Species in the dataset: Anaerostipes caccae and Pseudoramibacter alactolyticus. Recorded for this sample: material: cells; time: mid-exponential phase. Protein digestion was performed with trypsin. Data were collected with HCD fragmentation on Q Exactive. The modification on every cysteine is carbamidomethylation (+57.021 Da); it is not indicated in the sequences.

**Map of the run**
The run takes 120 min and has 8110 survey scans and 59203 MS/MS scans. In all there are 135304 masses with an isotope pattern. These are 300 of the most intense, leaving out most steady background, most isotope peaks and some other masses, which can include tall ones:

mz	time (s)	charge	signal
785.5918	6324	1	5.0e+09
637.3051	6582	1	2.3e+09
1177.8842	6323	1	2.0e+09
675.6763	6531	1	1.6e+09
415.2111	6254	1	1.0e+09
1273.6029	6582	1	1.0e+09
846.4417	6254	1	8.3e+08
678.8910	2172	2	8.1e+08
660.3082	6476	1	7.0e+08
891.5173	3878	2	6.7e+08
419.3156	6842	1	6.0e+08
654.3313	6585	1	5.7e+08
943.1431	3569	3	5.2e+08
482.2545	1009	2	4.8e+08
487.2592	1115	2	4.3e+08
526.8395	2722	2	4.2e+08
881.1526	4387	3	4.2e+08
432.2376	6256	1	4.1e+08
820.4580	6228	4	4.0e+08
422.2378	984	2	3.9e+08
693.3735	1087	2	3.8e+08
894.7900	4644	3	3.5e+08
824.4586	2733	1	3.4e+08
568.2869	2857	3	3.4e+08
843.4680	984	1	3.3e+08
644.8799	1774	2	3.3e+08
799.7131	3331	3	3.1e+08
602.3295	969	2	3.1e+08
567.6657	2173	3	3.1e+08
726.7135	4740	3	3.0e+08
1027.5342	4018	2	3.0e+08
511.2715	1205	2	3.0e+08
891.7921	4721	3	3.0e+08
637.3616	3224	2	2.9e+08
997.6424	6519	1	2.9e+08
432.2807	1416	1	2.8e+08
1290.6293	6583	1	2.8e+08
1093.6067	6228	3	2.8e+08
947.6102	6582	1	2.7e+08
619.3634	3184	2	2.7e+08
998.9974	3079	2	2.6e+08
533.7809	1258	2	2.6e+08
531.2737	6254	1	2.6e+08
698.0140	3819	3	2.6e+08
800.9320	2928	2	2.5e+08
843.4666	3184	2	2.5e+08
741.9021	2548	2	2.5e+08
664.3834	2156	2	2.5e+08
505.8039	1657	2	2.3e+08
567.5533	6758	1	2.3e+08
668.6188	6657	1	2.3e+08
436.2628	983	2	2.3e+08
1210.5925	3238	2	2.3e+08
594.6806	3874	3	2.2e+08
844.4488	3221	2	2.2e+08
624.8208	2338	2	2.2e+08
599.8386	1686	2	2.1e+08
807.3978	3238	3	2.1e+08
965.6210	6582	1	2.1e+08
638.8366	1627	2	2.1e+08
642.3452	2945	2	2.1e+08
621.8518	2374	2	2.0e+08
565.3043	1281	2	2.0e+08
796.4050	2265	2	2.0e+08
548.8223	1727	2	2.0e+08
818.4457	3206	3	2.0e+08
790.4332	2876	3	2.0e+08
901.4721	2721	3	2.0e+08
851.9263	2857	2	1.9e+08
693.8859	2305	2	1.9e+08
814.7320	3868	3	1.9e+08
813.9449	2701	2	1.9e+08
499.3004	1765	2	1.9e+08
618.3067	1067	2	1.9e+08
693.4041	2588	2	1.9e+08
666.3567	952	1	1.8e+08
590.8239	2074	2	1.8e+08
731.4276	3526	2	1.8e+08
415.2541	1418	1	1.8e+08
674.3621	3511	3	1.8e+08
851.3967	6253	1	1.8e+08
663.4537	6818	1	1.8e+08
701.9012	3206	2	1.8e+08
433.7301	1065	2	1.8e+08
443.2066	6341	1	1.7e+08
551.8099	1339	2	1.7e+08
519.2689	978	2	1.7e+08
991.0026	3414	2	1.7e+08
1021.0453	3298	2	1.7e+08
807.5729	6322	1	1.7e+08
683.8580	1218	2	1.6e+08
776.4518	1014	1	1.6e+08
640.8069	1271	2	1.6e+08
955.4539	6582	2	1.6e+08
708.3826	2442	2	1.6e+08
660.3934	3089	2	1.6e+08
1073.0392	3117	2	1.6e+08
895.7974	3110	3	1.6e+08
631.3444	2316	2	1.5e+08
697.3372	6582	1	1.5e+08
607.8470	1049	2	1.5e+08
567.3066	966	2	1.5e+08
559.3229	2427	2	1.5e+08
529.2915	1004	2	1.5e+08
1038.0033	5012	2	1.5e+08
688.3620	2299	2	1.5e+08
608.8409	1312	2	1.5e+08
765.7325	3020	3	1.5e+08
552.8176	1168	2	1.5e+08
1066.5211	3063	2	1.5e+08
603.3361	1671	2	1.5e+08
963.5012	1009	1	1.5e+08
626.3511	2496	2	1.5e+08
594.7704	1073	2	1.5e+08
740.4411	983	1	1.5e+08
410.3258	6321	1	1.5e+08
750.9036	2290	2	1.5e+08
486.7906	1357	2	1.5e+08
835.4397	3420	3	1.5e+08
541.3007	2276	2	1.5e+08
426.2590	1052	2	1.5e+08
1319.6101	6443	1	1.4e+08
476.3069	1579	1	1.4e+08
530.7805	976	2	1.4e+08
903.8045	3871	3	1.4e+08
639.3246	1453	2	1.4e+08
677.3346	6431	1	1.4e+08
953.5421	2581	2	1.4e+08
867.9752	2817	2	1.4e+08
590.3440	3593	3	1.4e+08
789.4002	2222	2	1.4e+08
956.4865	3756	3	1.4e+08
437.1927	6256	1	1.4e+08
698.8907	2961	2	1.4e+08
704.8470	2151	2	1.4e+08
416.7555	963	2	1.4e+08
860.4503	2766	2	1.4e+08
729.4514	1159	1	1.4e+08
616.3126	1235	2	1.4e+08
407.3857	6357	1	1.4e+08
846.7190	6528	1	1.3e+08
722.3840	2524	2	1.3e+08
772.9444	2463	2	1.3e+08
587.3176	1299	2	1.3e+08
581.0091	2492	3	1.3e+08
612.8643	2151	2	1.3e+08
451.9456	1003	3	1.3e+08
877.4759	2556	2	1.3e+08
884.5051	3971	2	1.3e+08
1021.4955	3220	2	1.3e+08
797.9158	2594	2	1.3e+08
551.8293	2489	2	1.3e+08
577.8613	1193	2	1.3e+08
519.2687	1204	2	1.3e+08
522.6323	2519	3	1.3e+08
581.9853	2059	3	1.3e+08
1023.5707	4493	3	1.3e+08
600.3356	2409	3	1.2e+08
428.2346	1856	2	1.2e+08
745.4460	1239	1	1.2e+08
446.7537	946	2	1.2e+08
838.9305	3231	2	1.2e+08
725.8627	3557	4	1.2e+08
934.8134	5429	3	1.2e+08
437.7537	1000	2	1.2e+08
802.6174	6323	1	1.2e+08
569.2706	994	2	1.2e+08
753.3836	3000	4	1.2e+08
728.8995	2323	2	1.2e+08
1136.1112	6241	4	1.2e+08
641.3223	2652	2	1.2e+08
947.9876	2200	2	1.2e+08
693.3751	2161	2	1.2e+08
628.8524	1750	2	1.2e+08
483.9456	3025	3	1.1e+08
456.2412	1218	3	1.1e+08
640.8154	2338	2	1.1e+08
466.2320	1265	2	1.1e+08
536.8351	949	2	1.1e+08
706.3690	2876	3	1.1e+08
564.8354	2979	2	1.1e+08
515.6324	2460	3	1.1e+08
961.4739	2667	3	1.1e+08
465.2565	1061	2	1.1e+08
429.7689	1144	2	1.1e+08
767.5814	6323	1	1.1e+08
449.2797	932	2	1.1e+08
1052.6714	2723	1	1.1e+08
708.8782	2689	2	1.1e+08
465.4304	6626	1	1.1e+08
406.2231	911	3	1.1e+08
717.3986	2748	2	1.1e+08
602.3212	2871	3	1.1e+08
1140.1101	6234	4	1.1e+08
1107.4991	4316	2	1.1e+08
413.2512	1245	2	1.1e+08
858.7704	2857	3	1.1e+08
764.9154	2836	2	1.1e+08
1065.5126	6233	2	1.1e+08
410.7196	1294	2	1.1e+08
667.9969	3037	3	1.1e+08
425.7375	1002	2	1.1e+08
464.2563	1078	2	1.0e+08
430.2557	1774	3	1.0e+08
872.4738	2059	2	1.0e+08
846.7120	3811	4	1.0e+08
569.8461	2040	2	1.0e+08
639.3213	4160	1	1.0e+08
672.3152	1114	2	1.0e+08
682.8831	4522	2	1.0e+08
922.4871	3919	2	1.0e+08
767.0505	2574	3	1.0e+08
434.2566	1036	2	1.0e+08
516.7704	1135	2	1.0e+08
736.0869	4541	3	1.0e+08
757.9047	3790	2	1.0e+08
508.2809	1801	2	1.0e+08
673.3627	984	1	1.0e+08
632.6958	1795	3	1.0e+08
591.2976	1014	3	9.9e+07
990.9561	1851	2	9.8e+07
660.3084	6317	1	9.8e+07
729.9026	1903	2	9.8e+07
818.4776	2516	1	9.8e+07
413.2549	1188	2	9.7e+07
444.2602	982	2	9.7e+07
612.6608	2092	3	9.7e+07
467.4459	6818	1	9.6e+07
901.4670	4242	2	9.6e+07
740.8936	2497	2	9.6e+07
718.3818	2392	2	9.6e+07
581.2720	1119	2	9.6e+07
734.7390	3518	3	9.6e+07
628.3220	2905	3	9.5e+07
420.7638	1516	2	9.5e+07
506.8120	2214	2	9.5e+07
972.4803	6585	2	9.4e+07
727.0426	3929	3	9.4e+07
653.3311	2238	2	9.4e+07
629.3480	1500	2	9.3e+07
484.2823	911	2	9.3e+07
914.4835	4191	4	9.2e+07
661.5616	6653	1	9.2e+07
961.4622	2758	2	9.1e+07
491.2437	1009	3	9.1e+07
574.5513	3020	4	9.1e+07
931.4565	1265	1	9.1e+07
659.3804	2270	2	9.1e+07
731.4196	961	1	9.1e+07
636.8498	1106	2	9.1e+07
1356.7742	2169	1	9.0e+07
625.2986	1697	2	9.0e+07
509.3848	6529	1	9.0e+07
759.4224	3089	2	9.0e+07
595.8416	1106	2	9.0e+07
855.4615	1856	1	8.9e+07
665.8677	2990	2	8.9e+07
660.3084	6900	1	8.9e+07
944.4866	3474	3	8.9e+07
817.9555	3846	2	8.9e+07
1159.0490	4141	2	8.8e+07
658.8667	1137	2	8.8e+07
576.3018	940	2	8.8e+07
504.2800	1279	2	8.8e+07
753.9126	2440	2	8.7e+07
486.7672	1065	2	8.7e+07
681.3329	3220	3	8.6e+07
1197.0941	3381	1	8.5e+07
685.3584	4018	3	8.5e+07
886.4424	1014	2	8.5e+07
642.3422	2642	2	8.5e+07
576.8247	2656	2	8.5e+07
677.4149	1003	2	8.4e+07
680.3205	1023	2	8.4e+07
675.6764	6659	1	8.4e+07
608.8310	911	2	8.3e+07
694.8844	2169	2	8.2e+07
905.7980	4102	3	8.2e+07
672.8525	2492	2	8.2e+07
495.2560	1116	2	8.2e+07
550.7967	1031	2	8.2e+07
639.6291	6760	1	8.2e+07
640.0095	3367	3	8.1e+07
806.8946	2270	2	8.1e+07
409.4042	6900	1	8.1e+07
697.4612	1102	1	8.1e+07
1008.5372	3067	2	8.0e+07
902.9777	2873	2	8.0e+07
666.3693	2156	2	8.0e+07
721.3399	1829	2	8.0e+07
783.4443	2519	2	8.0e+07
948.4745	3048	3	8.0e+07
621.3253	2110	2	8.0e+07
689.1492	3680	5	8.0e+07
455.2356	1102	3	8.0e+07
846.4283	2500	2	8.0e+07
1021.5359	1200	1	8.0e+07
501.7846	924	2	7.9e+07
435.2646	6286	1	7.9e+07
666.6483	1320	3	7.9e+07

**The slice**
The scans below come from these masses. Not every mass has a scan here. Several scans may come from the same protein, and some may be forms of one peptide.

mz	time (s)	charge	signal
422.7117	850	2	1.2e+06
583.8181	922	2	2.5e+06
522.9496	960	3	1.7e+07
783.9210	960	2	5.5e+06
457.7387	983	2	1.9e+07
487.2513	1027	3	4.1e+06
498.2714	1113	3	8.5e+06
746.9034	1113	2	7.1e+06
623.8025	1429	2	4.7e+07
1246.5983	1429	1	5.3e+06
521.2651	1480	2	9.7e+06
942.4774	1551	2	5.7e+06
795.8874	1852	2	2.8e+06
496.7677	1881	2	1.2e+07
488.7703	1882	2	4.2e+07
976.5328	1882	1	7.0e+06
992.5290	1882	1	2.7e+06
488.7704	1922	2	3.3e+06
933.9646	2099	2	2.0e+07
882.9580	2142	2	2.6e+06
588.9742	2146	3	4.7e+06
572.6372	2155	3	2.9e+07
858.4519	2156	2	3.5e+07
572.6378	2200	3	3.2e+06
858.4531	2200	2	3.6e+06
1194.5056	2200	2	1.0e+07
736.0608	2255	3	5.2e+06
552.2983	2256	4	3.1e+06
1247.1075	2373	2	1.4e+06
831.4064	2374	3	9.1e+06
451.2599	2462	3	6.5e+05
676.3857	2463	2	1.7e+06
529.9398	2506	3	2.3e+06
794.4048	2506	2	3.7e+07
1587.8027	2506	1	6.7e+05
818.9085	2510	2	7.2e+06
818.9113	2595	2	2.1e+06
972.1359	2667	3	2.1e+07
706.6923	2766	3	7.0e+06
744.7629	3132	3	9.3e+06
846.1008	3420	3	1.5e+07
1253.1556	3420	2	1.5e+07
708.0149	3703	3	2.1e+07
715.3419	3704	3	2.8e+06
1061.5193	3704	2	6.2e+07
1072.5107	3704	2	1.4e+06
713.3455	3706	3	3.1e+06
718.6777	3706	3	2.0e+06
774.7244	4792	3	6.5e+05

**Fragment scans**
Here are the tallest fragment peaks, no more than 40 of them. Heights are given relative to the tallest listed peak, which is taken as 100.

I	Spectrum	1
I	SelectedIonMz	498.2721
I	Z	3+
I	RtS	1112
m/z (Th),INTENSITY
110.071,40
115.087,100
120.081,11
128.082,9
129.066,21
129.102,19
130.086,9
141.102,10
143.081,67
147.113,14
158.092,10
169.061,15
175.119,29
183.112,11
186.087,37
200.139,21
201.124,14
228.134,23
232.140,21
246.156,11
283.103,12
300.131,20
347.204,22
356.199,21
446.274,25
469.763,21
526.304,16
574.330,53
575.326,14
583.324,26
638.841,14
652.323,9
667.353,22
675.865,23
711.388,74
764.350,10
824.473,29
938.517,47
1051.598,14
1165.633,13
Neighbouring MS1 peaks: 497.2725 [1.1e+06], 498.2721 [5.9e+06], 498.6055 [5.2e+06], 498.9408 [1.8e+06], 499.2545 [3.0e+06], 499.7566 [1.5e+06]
Best hit: AAGQNLNLHQVTAR, 0.99
From: Polymer-forming cytoskeletal (HMP0721_1933, E6MIU8)
Fragment matches:
175.119 → y1
246.156 → y2
347.204 → y3
446.274 → y4
574.330 → y5
711.388 → y6
356.199 → y6++
824.473 → y7
938.517 → y8
469.763 → y8++
1051.598 → y9
526.304 → y9++
1165.633 → y10
583.324 → y10++
675.865 → y12++
143.081 → b2
158.092 → y1-NH3
638.841 → y11-NH3++
667.353 → y12-NH3++
115.087 → a2
129.066 → int(AG)
183.112 → int(VT-H2O)
186.087 → int(GQ)
200.139 → int(NL-CO)
201.124 → int(VT)
228.134 → int(NL)
300.131 → int(GQN)
110.071 → imm(H)

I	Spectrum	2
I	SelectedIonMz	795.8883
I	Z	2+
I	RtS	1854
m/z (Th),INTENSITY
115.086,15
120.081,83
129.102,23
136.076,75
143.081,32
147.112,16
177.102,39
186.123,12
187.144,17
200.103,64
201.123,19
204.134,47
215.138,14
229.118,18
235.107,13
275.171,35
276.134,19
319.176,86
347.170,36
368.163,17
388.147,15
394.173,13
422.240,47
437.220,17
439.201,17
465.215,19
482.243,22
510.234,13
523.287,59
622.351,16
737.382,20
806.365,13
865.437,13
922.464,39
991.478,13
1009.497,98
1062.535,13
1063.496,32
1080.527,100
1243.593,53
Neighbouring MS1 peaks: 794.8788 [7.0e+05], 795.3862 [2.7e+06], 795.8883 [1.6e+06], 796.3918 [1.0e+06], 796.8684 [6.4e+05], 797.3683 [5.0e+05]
Best hit: AAGFYASGQDVTFAGK at M+1, 0.99
From: Polymer-forming cytoskeletal (HMP0721_1933, E6MIU8)
Fragment matches:
147.112 → y1
204.134 → y2
275.171 → y3
422.240 → y4
523.287 → y5
622.351 → y6
737.382 → y7
865.437 → y8
922.464 → y9
1009.497 → y10
1080.527 → y11
1243.593 → y12
143.081 → b2
200.103 → b3
347.170 → b4
510.234 → b5
129.102 → y1-H2O
186.123 → y2-H2O
991.478 → y10-H2O
1063.496 → y11-NH3
115.086 → a2
319.176 → a4
201.123 → int(VT)
235.107 → int(YA)
276.134 → int(AGF)
368.163 → int(GFY)
388.147 → int(SGQD)
120.081 → imm(F)
136.076 → imm(Y)

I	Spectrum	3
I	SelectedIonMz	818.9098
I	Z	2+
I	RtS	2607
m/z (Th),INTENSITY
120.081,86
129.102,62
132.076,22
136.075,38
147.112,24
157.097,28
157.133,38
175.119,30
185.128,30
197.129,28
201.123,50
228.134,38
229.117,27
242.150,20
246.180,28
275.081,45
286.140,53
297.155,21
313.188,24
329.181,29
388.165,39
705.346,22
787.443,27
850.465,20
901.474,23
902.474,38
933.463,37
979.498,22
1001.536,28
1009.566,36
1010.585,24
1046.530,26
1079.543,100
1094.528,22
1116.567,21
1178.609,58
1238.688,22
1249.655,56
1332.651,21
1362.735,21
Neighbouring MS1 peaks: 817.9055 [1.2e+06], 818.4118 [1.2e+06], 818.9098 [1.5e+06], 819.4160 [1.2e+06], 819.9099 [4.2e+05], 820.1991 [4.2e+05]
Best hit: NCLAVGGDAAYLISGR, 0.90
From: Electron transfer flavoprotein small subunit (etfB, E6MI06)
Fragment matches:
175.119 → y1
850.465 → y8
1079.543 → y11
1178.609 → y12
1249.655 → y13
1362.735 → y14
275.081 → b2
388.165 → b3
228.134 → int(AVG)
136.075 → imm(Y)

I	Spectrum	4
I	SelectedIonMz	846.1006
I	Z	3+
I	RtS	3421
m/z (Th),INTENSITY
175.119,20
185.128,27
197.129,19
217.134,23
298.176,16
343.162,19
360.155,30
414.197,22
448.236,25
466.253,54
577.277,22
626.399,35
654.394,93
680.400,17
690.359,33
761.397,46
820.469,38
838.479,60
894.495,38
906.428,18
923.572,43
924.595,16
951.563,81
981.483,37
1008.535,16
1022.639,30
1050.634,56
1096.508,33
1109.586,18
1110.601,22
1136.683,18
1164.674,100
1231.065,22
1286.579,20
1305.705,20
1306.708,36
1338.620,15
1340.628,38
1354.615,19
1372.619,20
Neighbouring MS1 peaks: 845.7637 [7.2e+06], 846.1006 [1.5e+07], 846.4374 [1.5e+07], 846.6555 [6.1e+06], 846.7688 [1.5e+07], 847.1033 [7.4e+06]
Best hit: unassigned

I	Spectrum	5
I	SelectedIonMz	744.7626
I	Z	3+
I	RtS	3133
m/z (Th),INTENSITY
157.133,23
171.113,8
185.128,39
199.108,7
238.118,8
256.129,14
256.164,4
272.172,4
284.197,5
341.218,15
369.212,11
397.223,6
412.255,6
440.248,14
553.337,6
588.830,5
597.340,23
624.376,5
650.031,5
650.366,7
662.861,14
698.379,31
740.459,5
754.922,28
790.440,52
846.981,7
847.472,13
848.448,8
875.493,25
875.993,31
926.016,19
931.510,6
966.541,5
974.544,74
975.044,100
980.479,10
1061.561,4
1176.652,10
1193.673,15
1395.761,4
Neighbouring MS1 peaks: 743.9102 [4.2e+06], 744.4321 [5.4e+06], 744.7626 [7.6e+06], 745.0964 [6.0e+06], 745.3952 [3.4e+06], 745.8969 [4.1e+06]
Best hit: unknown

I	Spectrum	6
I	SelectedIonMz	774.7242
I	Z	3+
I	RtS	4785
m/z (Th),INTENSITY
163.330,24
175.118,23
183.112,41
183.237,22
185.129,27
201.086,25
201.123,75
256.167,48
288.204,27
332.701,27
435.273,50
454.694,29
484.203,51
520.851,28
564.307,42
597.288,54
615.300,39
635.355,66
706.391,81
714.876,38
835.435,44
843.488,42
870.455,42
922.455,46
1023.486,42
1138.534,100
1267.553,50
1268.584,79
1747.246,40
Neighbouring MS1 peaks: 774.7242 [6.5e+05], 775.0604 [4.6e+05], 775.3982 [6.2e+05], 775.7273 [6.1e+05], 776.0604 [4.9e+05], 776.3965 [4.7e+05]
Best hit: EVSDALLAAIAEDTSEAAEFIR at M+1, 0.99
From: Pyruvate:ferredoxin oxidoreductase (nifJ, E6MIS3)
Fragment matches:
175.118 → y1
288.204 → y2
435.273 → y3
564.307 → y4
635.355 → y5
706.391 → y6
835.435 → y7
922.455 → y8
1138.534 → y10
615.300 → b6
870.455 → b9
484.203 → b5-H2O
597.288 → b6-H2O
201.123 → a2
185.129 → int(AL)
201.086 → int(AE)
256.167 → int(LAA)

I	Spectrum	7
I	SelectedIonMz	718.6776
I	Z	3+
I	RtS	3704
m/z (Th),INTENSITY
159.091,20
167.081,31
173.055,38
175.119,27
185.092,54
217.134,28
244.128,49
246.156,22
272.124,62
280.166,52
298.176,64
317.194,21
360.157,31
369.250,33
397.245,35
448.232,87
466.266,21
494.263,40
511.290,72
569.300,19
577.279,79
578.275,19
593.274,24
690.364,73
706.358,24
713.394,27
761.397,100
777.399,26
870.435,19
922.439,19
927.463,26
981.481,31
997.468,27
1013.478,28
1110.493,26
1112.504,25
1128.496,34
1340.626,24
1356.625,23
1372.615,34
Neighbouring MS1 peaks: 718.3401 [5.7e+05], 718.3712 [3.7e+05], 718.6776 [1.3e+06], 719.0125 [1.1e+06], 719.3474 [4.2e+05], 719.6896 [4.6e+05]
Best hit: no reliable match

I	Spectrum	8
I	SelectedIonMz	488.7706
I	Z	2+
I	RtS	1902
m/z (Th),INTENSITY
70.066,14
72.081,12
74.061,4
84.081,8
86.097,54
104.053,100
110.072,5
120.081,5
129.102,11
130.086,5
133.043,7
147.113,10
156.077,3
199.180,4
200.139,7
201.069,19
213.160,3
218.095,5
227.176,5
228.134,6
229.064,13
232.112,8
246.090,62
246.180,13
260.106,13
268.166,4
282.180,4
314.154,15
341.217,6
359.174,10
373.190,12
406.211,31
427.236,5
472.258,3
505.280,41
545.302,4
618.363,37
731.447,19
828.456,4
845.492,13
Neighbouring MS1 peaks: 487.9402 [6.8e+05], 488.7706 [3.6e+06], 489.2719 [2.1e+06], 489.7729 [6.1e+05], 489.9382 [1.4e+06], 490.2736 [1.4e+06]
Best hit: MNILVCVK, 0.99
From: Electron transfer flavoprotein small subunit (etfB, E6MI06)
Fragment matches:
147.113 → y1
246.180 → y2
406.211 → y3
505.280 → y4
618.363 → y5
731.447 → y6
845.492 → y7
246.090 → b2
359.174 → b3
472.258 → b4
129.102 → y1-H2O
130.086 → y1-NH3
828.456 → y7-NH3
229.064 → b2-NH3
218.095 → a2
199.180 → int(IL-CO)
200.139 → int(NI-CO)
213.160 → int(LV)
227.176 → int(IL)
228.134 → int(NI)
232.112 → int(VC-CO)
260.106 → int(VC)
341.217 → int(NIL)
373.190 → int(LVC)
72.081 → imm(V)
84.081 → imm(K-NH3)
86.097 → imm(L/I)
104.053 → imm(M)
133.043 → imm(C(cam))

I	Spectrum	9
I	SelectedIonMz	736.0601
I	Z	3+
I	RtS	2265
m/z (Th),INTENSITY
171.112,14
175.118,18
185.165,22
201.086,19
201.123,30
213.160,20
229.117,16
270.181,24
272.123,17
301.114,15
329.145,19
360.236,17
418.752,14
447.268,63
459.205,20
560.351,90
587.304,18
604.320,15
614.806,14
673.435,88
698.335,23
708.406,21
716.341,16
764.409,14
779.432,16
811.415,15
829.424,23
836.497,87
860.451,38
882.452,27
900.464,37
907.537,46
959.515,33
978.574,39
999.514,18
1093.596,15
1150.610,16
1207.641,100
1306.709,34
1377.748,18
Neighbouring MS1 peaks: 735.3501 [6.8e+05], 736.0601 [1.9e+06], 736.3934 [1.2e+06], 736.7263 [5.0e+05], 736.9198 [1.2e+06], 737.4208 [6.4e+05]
Best hit: EALKNCLAVGGDAAYLISGRK, 0.99
From: Electron transfer flavoprotein small subunit (etfB, E6MI06)
Fragment matches:
360.236 → y3
447.268 → y4
560.351 → y5
673.435 → y6
836.497 → y7
418.752 → y7++
907.537 → y8
978.574 → y9
1093.596 → y10
1150.610 → y11
1207.641 → y12
604.320 → y12++
1306.709 → y13
1377.748 → y14
201.086 → b2
716.341 → b6
829.424 → b7
900.464 → b8
614.806 → b12++
698.335 → b6-H2O
811.415 → b7-H2O
882.452 → b8-H2O
171.112 → int(AV)
201.123 → int(IS)
301.114 → int(GGDA)
329.145 → int(VGGD)
459.205 → int(NCLA)

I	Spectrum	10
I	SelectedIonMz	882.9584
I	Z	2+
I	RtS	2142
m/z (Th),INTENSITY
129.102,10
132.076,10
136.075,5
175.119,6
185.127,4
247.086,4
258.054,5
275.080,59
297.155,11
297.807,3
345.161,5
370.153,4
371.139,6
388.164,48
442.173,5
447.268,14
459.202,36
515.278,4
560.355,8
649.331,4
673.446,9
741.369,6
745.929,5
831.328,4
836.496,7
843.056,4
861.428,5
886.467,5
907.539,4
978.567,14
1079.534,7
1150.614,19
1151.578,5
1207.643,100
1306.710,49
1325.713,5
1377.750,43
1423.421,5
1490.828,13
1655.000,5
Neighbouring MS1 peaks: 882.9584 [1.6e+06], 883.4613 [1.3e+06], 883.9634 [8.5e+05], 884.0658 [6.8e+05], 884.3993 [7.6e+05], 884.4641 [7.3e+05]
Compared with scan 3, the neutral mass is about 128.10 Da heavier. Shared peaks include that scan's b2 and b3. Shifted by that mass: scan 3's y8 to 978.567 (y9 here), y11 to 1207.643 (y12 here), y12 to 1306.710 (y13 here), y13 to 1377.750 (y14 here), y14 to 1490.828 (y15 here).
Best hit: NCLAVGGDAAYLISGRK, 0.99
From: Electron transfer flavoprotein small subunit (etfB, E6MI06)
Fragment matches:
447.268 → y4
560.355 → y5
836.496 → y7
907.539 → y8
978.567 → y9
1150.614 → y11
1207.643 → y12
1306.710 → y13
1377.750 → y14
1490.828 → y15
745.929 → y15++
275.080 → b2
388.164 → b3
459.202 → b4
129.102 → y1-H2O
258.054 → b2-NH3
370.153 → b3-H2O
371.139 → b3-NH3
442.173 → b4-NH3
247.086 → a2
185.127 → int(LA)
345.161 → int(CLA)
136.075 → imm(Y)

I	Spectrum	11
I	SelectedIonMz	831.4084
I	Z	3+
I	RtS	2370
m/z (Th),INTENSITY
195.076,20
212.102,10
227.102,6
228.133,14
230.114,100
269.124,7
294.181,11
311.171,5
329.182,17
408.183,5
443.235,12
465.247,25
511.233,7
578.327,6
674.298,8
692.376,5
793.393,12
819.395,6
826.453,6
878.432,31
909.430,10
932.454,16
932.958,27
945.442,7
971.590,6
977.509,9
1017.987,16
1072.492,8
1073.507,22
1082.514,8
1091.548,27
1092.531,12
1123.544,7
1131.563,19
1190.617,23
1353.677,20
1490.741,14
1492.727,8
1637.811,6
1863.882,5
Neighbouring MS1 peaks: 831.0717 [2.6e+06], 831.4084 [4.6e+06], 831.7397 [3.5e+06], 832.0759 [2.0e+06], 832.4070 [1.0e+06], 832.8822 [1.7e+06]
Best hit: TQVQGNPEFHYVNVGENIGNFK at M+1, 0.99
From: Glutaredoxin domain-containing protein (HMP0721_1363, E6MH78)
Fragment matches:
294.181 → y2
465.247 → y4
578.327 → y5
692.376 → y6
878.432 → y8
977.509 → y9
1091.548 → y10
1190.617 → y11
1353.677 → y12
1490.741 → y13
1637.811 → y14
1863.882 → y16
932.454 → y16++
1017.987 → y18++
1131.563 → y20++
230.114 → b2
329.182 → b3
1073.507 → y19-NH3++
212.102 → b2-H2O
311.171 → b3-H2O
227.102 → int(PE)
228.133 → int(QV)
269.124 → int(GNP)
511.233 → int(PEFH)
674.298 → int(PEFHY)
932.958 → y16++ iso1

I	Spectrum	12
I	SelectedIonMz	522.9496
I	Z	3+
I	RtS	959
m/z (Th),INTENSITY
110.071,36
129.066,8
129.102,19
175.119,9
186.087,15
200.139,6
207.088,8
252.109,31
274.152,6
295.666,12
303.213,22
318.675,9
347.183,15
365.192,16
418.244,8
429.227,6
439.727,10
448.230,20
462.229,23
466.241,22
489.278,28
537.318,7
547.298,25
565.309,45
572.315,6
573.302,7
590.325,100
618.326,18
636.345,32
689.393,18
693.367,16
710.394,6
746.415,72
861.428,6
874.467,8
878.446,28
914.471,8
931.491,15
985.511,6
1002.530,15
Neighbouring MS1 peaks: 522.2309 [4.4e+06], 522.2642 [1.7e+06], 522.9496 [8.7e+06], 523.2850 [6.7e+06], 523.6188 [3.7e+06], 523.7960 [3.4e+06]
Best hit: HNITVAGQGVTADRK, 0.99
From: Polymer-forming cytoskeletal (HMP0721_1933, E6MIU8)
Fragment matches:
303.213 → y2
418.244 → y3
489.278 → y4
590.325 → y5
295.666 → y5++
689.393 → y6
746.415 → y7
874.467 → y8
931.491 → y9
1002.530 → y10
252.109 → b2
365.192 → b3
466.241 → b4
565.309 → b5
636.345 → b6
318.675 → b6++
693.367 → b7
878.446 → b9
439.727 → b9++
129.102 → y1-H2O
572.315 → y5-H2O
573.302 → y5-NH3
429.227 → y8-NH3++
914.471 → y9-NH3
985.511 → y10-NH3
448.230 → b4-H2O
547.298 → b5-H2O
274.152 → b5-H2O++
861.428 → b9-NH3
537.318 → a5
129.066 → int(AG)
186.087 → int(GQ)
110.071 → imm(H)

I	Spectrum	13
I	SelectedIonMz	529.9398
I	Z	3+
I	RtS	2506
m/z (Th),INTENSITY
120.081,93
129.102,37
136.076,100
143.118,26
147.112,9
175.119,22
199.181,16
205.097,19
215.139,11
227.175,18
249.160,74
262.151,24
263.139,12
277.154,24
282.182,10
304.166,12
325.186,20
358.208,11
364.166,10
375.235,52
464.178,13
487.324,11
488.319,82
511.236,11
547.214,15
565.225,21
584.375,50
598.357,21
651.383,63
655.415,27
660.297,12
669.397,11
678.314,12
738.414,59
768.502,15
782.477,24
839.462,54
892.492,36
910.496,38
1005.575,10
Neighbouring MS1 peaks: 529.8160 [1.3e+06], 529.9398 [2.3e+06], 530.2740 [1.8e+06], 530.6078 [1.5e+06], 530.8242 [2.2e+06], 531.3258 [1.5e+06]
Best hit: FGGSDTLATSYILSR, 0.99
From: Electron transfer flavoprotein small subunit (etfB, E6MI06)
Fragment matches:
175.119 → y1
262.151 → y2
375.235 → y3
488.319 → y4
651.383 → y5
738.414 → y6
839.462 → y7
910.496 → y8
205.097 → b2
464.178 → b5
565.225 → b6
678.314 → b7
358.208 → y3-NH3
892.492 → y8-H2O
1005.575 → y9-H2O
547.214 → b6-H2O
660.297 → b7-H2O
199.181 → int(IL-CO)
215.139 → int(TL)
227.175 → int(IL)
249.160 → int(YI-CO)
277.154 → int(YI)
120.081 → imm(F)
136.076 → imm(Y)

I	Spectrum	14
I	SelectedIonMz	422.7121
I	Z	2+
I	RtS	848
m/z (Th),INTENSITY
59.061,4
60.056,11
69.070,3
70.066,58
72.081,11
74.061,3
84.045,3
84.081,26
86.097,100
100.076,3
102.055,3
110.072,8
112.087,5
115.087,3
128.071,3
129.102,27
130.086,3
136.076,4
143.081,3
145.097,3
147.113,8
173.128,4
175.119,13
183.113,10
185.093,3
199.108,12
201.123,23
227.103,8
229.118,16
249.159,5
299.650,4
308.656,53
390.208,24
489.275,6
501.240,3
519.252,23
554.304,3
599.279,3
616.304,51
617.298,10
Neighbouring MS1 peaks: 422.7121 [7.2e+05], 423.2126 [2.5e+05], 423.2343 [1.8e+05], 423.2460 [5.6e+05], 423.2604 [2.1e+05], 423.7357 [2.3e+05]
Best hit: IDPETNR, 0.60
From: Electron transfer flavoprotein small subunit (etfB, E6MI06), if the peptide is right
Fragment matches:
175.119 → y1
390.208 → y3
519.252 → y4
616.304 → y5
308.656 → y5++
229.118 → b2
501.240 → y4-H2O
599.279 → y5-NH3
299.650 → y5-H2O++
201.123 → a2
199.108 → int(PE-CO)
227.103 → int(PE)
70.066 → imm(P)
74.061 → imm(T)
84.045 → imm(E-H2O)
86.097 → imm(L/I)
102.055 → imm(E)
112.087 → imm(R-NH3)

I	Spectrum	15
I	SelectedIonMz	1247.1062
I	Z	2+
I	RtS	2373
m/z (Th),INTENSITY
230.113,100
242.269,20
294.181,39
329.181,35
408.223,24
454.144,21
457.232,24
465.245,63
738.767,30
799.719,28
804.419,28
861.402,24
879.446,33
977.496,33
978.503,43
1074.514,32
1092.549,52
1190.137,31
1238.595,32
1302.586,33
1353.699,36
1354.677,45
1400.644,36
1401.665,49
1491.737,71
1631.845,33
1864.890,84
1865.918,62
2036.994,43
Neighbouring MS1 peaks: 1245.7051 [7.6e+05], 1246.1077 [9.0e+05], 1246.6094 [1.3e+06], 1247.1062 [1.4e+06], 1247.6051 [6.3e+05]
Best hit: TQVQGNPEFHYVN(+0.98)VGENIGNFK at M+1, 0.75; else TQVQGNPEFHYVNVGEN(+0.98)IGNFK at M+1, 0.10; else TQVQGNPEFHYVNVGENIGNFK at M+2, 0.05
A deamidated peptide is hard to tell from a heavier isotope of the unmodified one.
From: Glutaredoxin domain-containing protein (HMP0721_1363, E6MH78)
Fragment matches for the leading candidate:
294.181 → y2
408.223 → y3
465.245 → y4
977.496 → y9
1092.549 → y10
1354.677 → y12
1491.737 → y13
1864.890 → y16
230.113 → b2
329.181 → b3
457.232 → b4
1400.644 → b12
861.402 → y8-NH3
1074.514 → y10-H2O
978.503 → y9 iso1

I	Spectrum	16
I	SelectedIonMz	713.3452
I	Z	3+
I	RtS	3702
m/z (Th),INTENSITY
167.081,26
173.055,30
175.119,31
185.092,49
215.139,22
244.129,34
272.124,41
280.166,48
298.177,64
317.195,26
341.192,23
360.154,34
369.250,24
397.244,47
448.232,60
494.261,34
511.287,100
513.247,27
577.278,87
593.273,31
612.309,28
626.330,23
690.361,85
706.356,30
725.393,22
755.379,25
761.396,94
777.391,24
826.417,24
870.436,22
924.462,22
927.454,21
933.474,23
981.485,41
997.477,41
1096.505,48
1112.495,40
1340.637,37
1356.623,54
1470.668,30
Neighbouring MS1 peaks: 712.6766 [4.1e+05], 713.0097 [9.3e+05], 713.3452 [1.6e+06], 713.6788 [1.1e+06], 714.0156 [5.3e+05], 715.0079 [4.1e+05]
Best hit: DGVPSIVNP(+15.99)FDGYALEMAAR, 0.70; else DGVP(+15.99)SIVNPFDGYALEMAAR, 0.15; else DGVPSIVNPFDGYALEM(+15.99)AAR, 0.10
These differ only in where the modification sits.
From: Electron transfer flavoprotein small subunit (etfB, E6MI06)
Fragment matches for the leading candidate:
175.119 → y1
317.195 → y3
448.232 → y4
577.278 → y5
690.361 → y6
761.396 → y7
924.462 → y8
981.485 → y9
1096.505 → y10
1356.623 → y12
1470.668 → y13
173.055 → b2
272.124 → b3
244.129 → a3
167.081 → int(PS-H2O)
185.092 → int(PS)
280.166 → int(PSI-H2O)
298.177 → int(PSI)
397.244 → int(VPSI)
511.287 → int(PSIVN)

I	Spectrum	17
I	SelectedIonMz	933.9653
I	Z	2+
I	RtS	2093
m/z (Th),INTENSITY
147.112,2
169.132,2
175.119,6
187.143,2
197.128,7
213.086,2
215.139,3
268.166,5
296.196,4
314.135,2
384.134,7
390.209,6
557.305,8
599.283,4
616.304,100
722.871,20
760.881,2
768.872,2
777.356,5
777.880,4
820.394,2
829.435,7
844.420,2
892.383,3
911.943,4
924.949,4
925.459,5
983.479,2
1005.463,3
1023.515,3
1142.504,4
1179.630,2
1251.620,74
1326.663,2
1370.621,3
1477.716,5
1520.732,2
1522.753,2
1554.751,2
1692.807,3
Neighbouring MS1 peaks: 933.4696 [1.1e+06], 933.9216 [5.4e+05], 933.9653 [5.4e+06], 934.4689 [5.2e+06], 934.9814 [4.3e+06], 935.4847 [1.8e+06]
Best hit: (-17.03)-QVPDTTEIRIDPETNR, 0.90
From: Electron transfer flavoprotein small subunit (etfB, E6MI06)
Fragment matches:
175.119 → y1
390.209 → y3
616.304 → y5
844.420 → y7
557.305 → y9++
722.871 → y12++
1023.515 → b9
1251.620 → b11
1477.716 → b13
1692.807 → b15
599.283 → y5-NH3
1326.663 → y11-NH3
820.394 → y14-NH3++
924.949 → precursor-H2O++
169.132 → int(VP-CO)
197.128 → int(VP)
213.086 → int(PD)
314.135 → int(PDT)

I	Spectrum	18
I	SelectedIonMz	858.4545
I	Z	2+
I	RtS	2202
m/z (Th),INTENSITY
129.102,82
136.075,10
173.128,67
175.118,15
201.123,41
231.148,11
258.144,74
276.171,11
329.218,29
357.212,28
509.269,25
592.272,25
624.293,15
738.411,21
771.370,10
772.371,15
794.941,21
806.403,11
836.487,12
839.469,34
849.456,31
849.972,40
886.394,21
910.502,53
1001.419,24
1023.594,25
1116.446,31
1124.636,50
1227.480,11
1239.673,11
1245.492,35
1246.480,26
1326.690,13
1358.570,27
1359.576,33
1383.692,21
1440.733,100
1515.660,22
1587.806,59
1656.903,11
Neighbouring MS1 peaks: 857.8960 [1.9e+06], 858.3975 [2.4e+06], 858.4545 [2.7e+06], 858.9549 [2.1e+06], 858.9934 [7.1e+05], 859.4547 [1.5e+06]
Relative to scan 13, the neutral mass is about 128.10 Da heavier. The peaks in common include scan 13's y1, y6, y7 and y8. Moved by the same mass: scan 13's b5 to 592.272 (b6 here), b7 to 806.403 (b8 here).
Best hit: KFGGSDTLATSYILSR, 0.99
From: Electron transfer flavoprotein small subunit (etfB, E6MI06)
Fragment matches:
175.118 → y1
738.411 → y6
839.469 → y7
910.502 → y8
1023.594 → y9
1124.636 → y10
1239.673 → y11
1326.690 → y12
1383.692 → y13
1440.733 → y14
1587.806 → y15
276.171 → b2
592.272 → b6
806.403 → b8
849.456 → precursor-H2O++
173.128 → int(LS-CO)
201.123 → int(LS)
136.075 → imm(Y)

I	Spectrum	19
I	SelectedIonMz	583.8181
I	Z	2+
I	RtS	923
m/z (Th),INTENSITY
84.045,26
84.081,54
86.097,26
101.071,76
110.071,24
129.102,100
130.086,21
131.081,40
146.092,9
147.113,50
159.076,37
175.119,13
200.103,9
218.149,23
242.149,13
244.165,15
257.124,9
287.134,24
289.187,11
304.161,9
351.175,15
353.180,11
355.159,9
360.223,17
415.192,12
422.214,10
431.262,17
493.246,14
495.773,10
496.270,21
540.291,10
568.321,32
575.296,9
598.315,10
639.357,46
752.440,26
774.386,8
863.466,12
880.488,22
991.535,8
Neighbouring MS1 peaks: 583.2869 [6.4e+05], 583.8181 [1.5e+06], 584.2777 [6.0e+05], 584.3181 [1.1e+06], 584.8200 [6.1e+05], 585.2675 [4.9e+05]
Best hit: SAQQLAHAAAAK, 0.99
From: Polymer-forming cytoskeletal (HMP0721_1933, E6MIU8)
Fragment matches:
147.113 → y1
218.149 → y2
289.187 → y3
360.223 → y4
431.262 → y5
568.321 → y6
639.357 → y7
752.440 → y8
159.076 → b2
287.134 → b3
415.192 → b4
129.102 → y1-H2O
130.086 → y1-NH3
863.466 → y9-NH3
991.535 → y10-NH3
496.270 → y10-NH3++
131.081 → a2
575.296 → precursor-NH3++
200.103 → int(AQ)
242.149 → int(QL)
257.124 → int(QQ)
351.175 → int(AHAA)
84.045 → imm(Q-NH3)
84.081 → imm(K-NH3)
86.097 → imm(L/I)
101.071 → imm(Q)
110.071 → imm(H)

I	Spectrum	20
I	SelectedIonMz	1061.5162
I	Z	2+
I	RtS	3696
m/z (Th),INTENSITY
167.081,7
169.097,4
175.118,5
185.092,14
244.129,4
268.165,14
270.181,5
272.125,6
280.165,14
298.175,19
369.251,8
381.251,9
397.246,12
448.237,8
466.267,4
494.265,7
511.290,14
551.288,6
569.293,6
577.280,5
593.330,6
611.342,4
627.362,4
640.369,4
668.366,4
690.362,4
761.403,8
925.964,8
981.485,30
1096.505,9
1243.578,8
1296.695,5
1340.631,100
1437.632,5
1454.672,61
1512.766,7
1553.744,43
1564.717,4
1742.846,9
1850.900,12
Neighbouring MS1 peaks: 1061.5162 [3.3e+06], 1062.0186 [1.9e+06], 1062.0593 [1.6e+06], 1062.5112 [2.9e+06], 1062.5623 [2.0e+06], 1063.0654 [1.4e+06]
Best hit: DGVPSIVNPFDGYALEMAAR, 0.99
From: Electron transfer flavoprotein small subunit (etfB, E6MI06)
Fragment matches:
175.118 → y1
448.237 → y4
577.280 → y5
690.362 → y6
761.403 → y7
981.485 → y9
1096.505 → y10
1243.578 → y11
1340.631 → y12
1454.672 → y13
1553.744 → y14
1850.900 → y17
925.964 → y17++
272.125 → b3
569.293 → b6
668.366 → b7
1437.632 → y13-NH3
551.288 → b6-H2O
244.129 → a3
640.369 → a7
167.081 → int(PS-H2O)
185.092 → int(PS)
280.165 → int(PSI-H2O)
298.175 → int(PSI)
397.246 → int(VPSI)
511.290 → int(PSIVN)

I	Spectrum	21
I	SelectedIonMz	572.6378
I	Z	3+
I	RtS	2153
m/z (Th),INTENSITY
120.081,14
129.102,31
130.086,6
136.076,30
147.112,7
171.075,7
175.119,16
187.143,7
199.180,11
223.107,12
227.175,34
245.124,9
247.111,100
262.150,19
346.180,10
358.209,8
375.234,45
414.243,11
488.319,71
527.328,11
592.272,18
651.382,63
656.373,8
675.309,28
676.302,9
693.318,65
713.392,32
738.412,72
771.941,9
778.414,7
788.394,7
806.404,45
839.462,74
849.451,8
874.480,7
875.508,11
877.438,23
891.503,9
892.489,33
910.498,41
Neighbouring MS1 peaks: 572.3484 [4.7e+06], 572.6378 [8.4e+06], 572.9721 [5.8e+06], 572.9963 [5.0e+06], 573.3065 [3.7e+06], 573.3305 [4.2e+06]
The same neutral mass as scan 18, at another charge. Shared peaks include scan 18's b6, b8, y1, y6, y7 and y8.
Best hit: KFGGSDTLATSYILSR, 0.99
From: Electron transfer flavoprotein small subunit (etfB, E6MI06)
Fragment matches:
175.119 → y1
262.150 → y2
375.234 → y3
488.319 → y4
651.382 → y5
738.412 → y6
839.462 → y7
910.498 → y8
592.272 → b6
693.318 → b7
806.404 → b8
877.438 → b9
245.124 → y2-NH3
358.209 → y3-NH3
892.489 → y8-H2O
675.309 → b7-H2O
788.394 → b8-H2O
849.451 → a9
199.180 → int(IL-CO)
227.175 → int(IL)
120.081 → imm(F)
136.076 → imm(Y)

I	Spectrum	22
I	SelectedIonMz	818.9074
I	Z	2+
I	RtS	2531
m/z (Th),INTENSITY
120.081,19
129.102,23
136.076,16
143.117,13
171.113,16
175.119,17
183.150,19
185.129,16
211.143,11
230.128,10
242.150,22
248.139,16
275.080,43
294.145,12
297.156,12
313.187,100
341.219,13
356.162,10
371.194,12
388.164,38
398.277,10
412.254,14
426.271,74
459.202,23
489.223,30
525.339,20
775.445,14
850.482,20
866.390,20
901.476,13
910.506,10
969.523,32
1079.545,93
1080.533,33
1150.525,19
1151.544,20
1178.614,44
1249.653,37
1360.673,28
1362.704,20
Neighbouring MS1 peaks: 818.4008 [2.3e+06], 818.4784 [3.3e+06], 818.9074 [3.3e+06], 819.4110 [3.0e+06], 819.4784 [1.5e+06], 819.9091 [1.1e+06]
Same precursor as scan 3. Shared peaks include scan 3's b2, b3, y1, y8, y11, y12 and y13.
Best hit: NCLAVGGDAAYLISGR, 0.90
From: Electron transfer flavoprotein small subunit (etfB, E6MI06)
Fragment matches:
175.119 → y1
850.482 → y8
1079.545 → y11
1178.614 → y12
1249.653 → y13
275.080 → b2
388.164 → b3
459.202 → b4
341.219 → int(LAVG)
136.076 → imm(Y)

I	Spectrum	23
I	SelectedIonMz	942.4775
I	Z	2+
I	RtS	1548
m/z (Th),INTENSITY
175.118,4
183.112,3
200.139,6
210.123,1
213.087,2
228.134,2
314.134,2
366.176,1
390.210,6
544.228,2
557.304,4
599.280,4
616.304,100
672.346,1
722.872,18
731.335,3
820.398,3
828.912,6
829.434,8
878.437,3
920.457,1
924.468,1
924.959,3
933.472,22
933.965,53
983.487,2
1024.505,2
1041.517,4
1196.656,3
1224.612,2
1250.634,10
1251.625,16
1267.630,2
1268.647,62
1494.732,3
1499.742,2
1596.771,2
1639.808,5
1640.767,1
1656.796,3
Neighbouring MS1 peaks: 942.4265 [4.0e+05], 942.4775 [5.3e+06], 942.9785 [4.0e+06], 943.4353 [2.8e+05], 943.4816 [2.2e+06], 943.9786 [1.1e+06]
Against scan 17, this peptide measures about 17.02 Da heavier. The peaks in common include scan 17's y1, y3, y5, y9++ and y12++. Shifted by that mass: that scan's b11 to 1268.647, b13 to 1494.732.
Best hit: QVPDTTEIRIDPETNR, 0.99
From: Electron transfer flavoprotein small subunit (etfB, E6MI06)
Fragment matches:
175.118 → y1
390.210 → y3
616.304 → y5
731.335 → y6
557.304 → y9++
672.346 → y11++
722.872 → y12++
828.912 → y14++
228.134 → b2
1268.647 → b11
1494.732 → b13
599.280 → y5-NH3
983.487 → y8-NH3
820.398 → y14-NH3++
210.123 → b2-H2O
1250.634 → b11-H2O
1251.625 → b11-NH3
200.139 → a2
933.472 → precursor-H2O++
933.965 → precursor-NH3++
213.087 → int(PD)
314.134 → int(PDT)
544.228 → int(PDTTE)

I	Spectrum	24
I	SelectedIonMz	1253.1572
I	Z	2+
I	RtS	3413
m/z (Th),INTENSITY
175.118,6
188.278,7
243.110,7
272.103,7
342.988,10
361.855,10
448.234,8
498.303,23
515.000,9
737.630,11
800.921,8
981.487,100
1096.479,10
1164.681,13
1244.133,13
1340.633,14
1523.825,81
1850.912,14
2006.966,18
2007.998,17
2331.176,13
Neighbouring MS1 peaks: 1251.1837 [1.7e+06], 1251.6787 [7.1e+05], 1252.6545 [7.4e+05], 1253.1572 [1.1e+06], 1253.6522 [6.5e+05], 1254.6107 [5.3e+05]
Best hit: LIRDGVPSIVNPFDGYALEMAAR at M+1, 0.90
From: Electron transfer flavoprotein small subunit (etfB, E6MI06)
Fragment matches:
175.118 → y1
448.234 → y4
981.487 → y9
1340.633 → y12
1850.912 → y17
498.303 → b4
1164.681 → b11
1523.825 → b14
1244.133 → precursor-NH3++

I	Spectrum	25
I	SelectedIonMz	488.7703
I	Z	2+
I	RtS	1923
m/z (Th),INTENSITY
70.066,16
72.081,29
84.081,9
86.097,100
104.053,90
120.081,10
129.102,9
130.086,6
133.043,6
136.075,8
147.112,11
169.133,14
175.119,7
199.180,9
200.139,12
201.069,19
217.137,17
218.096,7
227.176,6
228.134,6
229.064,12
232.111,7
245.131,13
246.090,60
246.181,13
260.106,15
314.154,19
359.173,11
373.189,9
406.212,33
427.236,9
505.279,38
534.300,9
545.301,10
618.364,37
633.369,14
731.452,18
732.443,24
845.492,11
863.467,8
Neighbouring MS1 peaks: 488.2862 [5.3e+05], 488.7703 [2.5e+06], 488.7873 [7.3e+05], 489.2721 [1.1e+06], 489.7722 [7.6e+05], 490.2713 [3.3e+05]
The same precursor as scan 8 and at about the same time. The peaks in common include scan 8's b3, y1, y2, y3, y4, y5, y6 and y7.
Best hit: MNILVCVK, 0.99
From: Electron transfer flavoprotein small subunit (etfB, E6MI06)
Fragment matches:
147.112 → y1
246.181 → y2
406.212 → y3
505.279 → y4
618.364 → y5
731.452 → y6
845.492 → y7
246.090 → b2
359.173 → b3
129.102 → y1-H2O
130.086 → y1-NH3
229.064 → b2-NH3
218.096 → a2
199.180 → int(IL-CO)
200.139 → int(NI-CO)
227.176 → int(IL)
228.134 → int(NI)
232.111 → int(VC-CO)
260.106 → int(VC)
373.189 → int(LVC)
72.081 → imm(V)
84.081 → imm(K-NH3)
86.097 → imm(L/I)
104.053 → imm(M)
133.043 → imm(C(cam))

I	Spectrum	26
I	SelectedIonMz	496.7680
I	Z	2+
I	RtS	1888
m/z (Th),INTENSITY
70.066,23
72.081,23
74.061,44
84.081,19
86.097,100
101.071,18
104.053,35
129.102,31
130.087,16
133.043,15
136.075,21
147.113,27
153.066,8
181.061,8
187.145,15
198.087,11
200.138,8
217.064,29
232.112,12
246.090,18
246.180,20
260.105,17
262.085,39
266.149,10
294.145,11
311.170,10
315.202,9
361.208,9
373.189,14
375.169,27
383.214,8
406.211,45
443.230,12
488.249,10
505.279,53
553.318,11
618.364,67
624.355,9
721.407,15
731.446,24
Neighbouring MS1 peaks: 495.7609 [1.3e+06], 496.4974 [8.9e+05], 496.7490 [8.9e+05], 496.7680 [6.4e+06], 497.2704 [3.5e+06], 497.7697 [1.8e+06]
Against scan 8, the neutral mass is about 15.99 Da heavier. The peaks in common include scan 8's y1, y2, y3, y4, y5 and y6. Moved by the same mass: that scan's b2 to 262.085, b3 to 375.169, b4 to 488.249.
Best hit: M(+15.99)NILVCVK, 0.99
From: Electron transfer flavoprotein small subunit (etfB, E6MI06)
Fragment matches:
147.113 → y1
246.180 → y2
406.211 → y3
505.279 → y4
618.364 → y5
731.446 → y6
262.085 → b2
375.169 → b3
488.249 → b4
129.102 → y1-H2O
130.087 → y1-NH3
198.087 → b2-CH4SO
311.170 → b3-CH4SO
232.112 → int(VC-CO)
260.105 → int(VC)
373.189 → int(LVC)
72.081 → imm(V)
84.081 → imm(K-NH3)
86.097 → imm(L/I)
104.053 → imm(M)
133.043 → imm(C(cam))

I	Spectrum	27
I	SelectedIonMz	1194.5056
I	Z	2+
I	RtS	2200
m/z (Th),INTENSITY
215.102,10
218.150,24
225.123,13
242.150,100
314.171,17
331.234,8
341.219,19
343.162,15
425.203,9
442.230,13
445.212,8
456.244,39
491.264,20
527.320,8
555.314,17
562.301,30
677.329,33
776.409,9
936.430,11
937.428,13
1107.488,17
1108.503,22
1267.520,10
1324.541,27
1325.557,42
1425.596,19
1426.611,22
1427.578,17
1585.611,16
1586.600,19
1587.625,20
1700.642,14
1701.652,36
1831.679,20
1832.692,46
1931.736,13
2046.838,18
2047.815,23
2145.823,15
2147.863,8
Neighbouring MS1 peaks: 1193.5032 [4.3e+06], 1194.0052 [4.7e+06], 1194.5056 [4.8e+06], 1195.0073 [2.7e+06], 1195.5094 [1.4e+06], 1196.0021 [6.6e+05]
Best hit: IQVSPYDCTGCGSCVNVCPSK, 0.90
From: Pyruvate:ferredoxin oxidoreductase (nifJ, E6MIS3)
Fragment matches:
1107.488 → y10
1267.520 → y11
1324.541 → y12
1700.642 → y15
2047.815 → y18
242.150 → b2
341.219 → b3
1425.596 → b13
1585.611 → b14
314.171 → y3-NH3
225.123 → b2-NH3
1426.611 → b13 iso1

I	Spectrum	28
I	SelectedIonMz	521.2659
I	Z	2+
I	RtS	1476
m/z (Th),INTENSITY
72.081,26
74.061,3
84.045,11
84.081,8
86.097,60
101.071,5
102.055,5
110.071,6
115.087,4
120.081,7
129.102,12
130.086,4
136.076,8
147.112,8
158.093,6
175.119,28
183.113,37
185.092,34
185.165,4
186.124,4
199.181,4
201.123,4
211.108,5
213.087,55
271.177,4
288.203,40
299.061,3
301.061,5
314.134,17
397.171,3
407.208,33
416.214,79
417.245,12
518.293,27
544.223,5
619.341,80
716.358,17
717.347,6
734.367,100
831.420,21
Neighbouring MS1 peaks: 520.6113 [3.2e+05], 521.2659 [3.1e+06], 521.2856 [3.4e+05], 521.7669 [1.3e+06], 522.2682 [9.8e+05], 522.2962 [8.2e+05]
Best hit: (-17.03)-QVPDTTEIR, 0.99
From: Electron transfer flavoprotein small subunit (etfB, E6MI06)
Fragment matches:
175.119 → y1
288.203 → y2
417.245 → y3
518.293 → y4
619.341 → y5
734.367 → y6
831.420 → y7
416.214 → y7++
211.108 → b2
158.093 → y1-NH3
271.177 → y2-NH3
716.358 → y6-H2O
717.347 → y6-NH3
407.208 → y7-H2O++
84.045 → a1
183.113 → a2
185.092 → int(PD-CO)
213.087 → int(PD)
314.134 → int(PDT)
544.223 → int(PDTTE)
72.081 → imm(V)
74.061 → imm(T)
86.097 → imm(L/I)
101.071 → imm(Q)
102.055 → imm(E)

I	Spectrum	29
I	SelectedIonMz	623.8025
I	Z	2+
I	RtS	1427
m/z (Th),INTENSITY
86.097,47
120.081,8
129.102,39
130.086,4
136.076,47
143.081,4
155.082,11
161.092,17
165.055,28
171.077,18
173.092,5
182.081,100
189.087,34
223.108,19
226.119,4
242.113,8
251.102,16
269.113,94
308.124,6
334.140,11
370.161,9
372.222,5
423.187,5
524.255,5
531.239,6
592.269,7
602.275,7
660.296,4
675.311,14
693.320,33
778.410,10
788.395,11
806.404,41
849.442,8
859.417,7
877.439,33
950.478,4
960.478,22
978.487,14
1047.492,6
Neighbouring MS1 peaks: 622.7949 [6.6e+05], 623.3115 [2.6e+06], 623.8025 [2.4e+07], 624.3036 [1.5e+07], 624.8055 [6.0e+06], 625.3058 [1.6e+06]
Relative to scan 21, the neutral mass is about 469.30 Da lighter. Shared peaks include that scan's b6, b7, b8 and b9. Moved by the same mass: that scan's y5 to 182.081 (y1 here), y6 to 269.113 (y2 here), y7 to 370.161 (y3 here).
Best hit: KFGGSDTLATSY, 0.99
From: Electron transfer flavoprotein small subunit (etfB, E6MI06)
Fragment matches:
182.081 → y1
269.113 → y2
370.161 → y3
592.269 → b6
693.320 → b7
806.404 → b8
877.439 → b9
978.487 → b10
251.102 → y2-H2O
423.187 → y4-H2O
675.311 → b7-H2O
788.395 → b8-H2O
960.478 → b10-H2O
524.255 → b11-H2O++
778.410 → a8
849.442 → a9
155.082 → int(AT-H2O)
161.092 → int(TS-CO)
171.077 → int(TS-H2O)
173.092 → int(AT)
189.087 → int(TS)
86.097 → imm(L/I)
120.081 → imm(F)
136.076 → imm(Y)

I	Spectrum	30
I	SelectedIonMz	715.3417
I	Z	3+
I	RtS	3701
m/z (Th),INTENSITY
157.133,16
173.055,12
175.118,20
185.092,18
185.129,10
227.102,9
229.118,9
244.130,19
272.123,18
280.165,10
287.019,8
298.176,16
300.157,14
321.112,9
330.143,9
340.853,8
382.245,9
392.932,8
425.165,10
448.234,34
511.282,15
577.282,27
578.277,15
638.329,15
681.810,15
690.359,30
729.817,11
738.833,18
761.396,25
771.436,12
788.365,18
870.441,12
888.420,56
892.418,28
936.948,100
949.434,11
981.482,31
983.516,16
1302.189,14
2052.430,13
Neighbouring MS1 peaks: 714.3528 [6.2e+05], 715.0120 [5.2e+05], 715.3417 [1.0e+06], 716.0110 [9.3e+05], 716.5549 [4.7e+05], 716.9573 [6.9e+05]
Compared with scan 20, this peptide measures about 21.99 Da heavier. Recurring here: scan 20's b3, y1, y4, y5, y6, y7 and y9. Moved by the same mass, divided by the ion's charge: scan 20's y17++ to 936.948.
Best hit: DGVPSIVNPFDGYALEMAAR plus a sodium ion in place of a proton (+21.982 Da), site not determined, 0.90
From: Electron transfer flavoprotein small subunit (etfB, E6MI06)
Fragment matches:
175.118 → y1
448.234 → y4
577.282 → y5
690.359 → y6
761.396 → y7
981.482 → y9
681.810 → y12++
738.833 → y13++
788.365 → y14++
888.420 → y16++
936.948 → y17++
173.055 → b2
272.123 → b3
244.130 → a3
157.133 → int(AL-CO)
185.092 → int(PS)
185.129 → int(AL)
280.165 → int(PSI-H2O)
298.176 → int(PSI)

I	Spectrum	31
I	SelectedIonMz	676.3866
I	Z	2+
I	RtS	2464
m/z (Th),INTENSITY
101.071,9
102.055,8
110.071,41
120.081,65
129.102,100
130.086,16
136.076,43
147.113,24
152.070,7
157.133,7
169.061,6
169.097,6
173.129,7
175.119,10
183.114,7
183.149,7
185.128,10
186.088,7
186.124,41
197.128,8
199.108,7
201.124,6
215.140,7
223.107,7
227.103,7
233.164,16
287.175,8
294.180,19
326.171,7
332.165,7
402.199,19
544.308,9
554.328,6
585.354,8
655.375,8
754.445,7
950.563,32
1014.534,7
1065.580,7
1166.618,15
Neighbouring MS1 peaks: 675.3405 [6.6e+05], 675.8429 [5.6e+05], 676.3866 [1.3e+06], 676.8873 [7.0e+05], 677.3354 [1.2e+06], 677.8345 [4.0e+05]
Best hit: GKTDPVVTFIFK, 0.99
From: Lipoprotein (HMP0721_0689, E6MFA6)
Fragment matches:
147.113 → y1
294.180 → y2
554.328 → y4
655.375 → y5
754.445 → y6
950.563 → y8
1065.580 → y9
1166.618 → y10
186.124 → b2
287.175 → b3
402.199 → b4
129.102 → y1-H2O
130.086 → y1-NH3
169.097 → b2-NH3
173.129 → int(VT-CO)
183.114 → int(VT-H2O)
197.128 → int(PV)
201.124 → int(VT)
544.308 → int(PVVTF)
120.081 → imm(F)

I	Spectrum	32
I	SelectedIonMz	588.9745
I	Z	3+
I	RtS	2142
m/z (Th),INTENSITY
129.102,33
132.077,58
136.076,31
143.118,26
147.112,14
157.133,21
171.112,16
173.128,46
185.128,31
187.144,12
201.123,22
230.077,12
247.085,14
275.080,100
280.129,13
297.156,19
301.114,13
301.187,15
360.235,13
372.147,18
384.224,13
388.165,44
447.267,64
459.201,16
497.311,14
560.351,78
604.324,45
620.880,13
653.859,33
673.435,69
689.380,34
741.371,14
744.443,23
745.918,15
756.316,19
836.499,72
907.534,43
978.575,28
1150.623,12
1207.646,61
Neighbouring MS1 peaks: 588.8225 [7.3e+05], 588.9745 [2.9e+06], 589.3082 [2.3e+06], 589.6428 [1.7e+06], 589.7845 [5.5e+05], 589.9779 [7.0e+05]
The same neutral mass as scan 10, in a different charge state and at about the same time. Shared peaks include that scan's y4, y5, y7, y8, y9, y11, y12 and y15++.
Best hit: NCLAVGGDAAYLISGRK, 0.99
From: Electron transfer flavoprotein small subunit (etfB, E6MI06)
Fragment matches:
147.112 → y1
360.235 → y3
447.267 → y4
560.351 → y5
673.435 → y6
836.499 → y7
907.534 → y8
978.575 → y9
1150.623 → y11
1207.646 → y12
604.324 → y12++
653.859 → y13++
689.380 → y14++
745.918 → y15++
275.080 → b2
388.165 → b3
459.201 → b4
129.102 → y1-H2O
247.085 → a2
143.118 → int(AV-CO)
157.133 → int(LA-CO)
171.112 → int(AV)
173.128 → int(IS-CO)
185.128 → int(LA)
201.123 → int(IS)
230.077 → int(GGD)
301.114 → int(GGDA)
136.076 → imm(Y)

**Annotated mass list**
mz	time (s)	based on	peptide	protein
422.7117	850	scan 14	IDPETNR (uncertain)	etfB, if the peptide is right
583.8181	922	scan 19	SAQQLAHAAAAK	Polymer-forming cytoskeletal (E6MIU8)
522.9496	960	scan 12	HNITVAGQGVTADRK	Polymer-forming cytoskeletal (E6MIU8)
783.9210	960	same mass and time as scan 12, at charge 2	HNITVAGQGVTADRK	Polymer-forming cytoskeletal (E6MIU8)
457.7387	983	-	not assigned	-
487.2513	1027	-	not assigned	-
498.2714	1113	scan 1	AAGQNLNLHQVTAR	Polymer-forming cytoskeletal (E6MIU8)
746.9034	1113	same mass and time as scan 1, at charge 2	AAGQNLNLHQVTAR	Polymer-forming cytoskeletal (E6MIU8)
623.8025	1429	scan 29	KFGGSDTLATSY	etfB
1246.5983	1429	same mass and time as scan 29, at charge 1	KFGGSDTLATSY	etfB
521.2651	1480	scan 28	(-17.03)-QVPDTTEIR	etfB
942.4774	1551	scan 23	QVPDTTEIRIDPETNR	etfB
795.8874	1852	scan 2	AAGFYASGQDVTFAGK at M+1	Polymer-forming cytoskeletal (E6MIU8)
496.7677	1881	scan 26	M(+15.99)NILVCVK	etfB
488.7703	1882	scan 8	MNILVCVK	etfB
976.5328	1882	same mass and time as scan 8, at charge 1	MNILVCVK	etfB
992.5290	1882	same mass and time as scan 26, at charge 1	M(+15.99)NILVCVK	etfB
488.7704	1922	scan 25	MNILVCVK	etfB
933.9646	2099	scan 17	(-17.03)-QVPDTTEIRIDPETNR	etfB
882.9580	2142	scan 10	NCLAVGGDAAYLISGRK	etfB
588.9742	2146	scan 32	NCLAVGGDAAYLISGRK	etfB
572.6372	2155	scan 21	KFGGSDTLATSYILSR	etfB
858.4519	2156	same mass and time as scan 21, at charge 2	KFGGSDTLATSYILSR	etfB
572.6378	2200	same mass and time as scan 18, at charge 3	KFGGSDTLATSYILSR	etfB
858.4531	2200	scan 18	KFGGSDTLATSYILSR	etfB
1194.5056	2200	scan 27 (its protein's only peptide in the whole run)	IQVSPYDCTGCGSCVNVCPSK	nifJ (rests on one peptide)
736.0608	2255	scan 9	EALKNCLAVGGDAAYLISGRK	etfB
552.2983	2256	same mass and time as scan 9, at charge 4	EALKNCLAVGGDAAYLISGRK	etfB
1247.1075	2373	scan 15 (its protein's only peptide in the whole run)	TQVQGNPEFHYVN(+0.98)VGENIGNFK at M+1 (uncertain)	Glutaredoxin domain-containing protein (E6MH78) (rests on one peptide)
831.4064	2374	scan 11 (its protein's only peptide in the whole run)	TQVQGNPEFHYVNVGENIGNFK at M+1	Glutaredoxin domain-containing protein (E6MH78) (rests on one peptide)
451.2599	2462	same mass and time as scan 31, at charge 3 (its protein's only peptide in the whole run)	GKTDPVVTFIFK	Lipoprotein (E6MFA6) (rests on one peptide)
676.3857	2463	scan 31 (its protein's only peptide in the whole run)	GKTDPVVTFIFK	Lipoprotein (E6MFA6) (rests on one peptide)
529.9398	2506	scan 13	FGGSDTLATSYILSR	etfB
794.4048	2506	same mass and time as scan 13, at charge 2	FGGSDTLATSYILSR	etfB
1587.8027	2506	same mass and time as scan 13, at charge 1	FGGSDTLATSYILSR	etfB
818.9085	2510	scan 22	NCLAVGGDAAYLISGR	etfB
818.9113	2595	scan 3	NCLAVGGDAAYLISGR	etfB
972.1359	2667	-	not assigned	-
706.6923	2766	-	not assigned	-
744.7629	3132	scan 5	not assigned	-
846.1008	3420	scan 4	not assigned	-
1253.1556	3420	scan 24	LIRDGVPSIVNPFDGYALEMAAR at M+1	etfB
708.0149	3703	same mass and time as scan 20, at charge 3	DGVPSIVNPFDGYALEMAAR	etfB
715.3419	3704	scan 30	DGVPSIVNPFDGYALEMAAR and a sodium ion in place of a proton (+21.982 Da), position not fixed by the fragments	etfB
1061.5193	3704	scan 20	DGVPSIVNPFDGYALEMAAR	etfB
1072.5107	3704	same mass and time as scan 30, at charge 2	DGVPSIVNPFDGYALEMAAR plus a sodium ion in place of a proton (+21.982 Da), site not determined	etfB
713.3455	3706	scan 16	DGVPSIVNP(+15.99)FDGYALEMAAR (site uncertain)	etfB
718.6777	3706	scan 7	not assigned	-
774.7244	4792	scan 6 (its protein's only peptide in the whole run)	EVSDALLAAIAEDTSEAAEFIR at M+1	nifJ (rests on one peptide)

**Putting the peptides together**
- Scans 1, 2, 12 and 19: 4 peptides of Polymer-forming cytoskeletal (HMP0721_1933, E6MIU8). These scans cover residues 108-136, 139-154 and 223-234 of its 397 residues.
- Scans 3, 8, 9, 10, 13, 16, 17, 18, 20, 21, 22, 23, 24, 25, 26, 28, 29, 30 and 32: 11 peptides of Electron transfer flavoprotein small subunit (etfB, E6MI06). These scans cover residues 1-47 and 69-104 of its 266 residues. Scan 14 may belong here too.
- Scans 6 and 27: 2 peptides of Pyruvate:ferredoxin oxidoreductase (nifJ, E6MIS3). These scans cover residues 740-760 and 924-945 of its 1170 residues.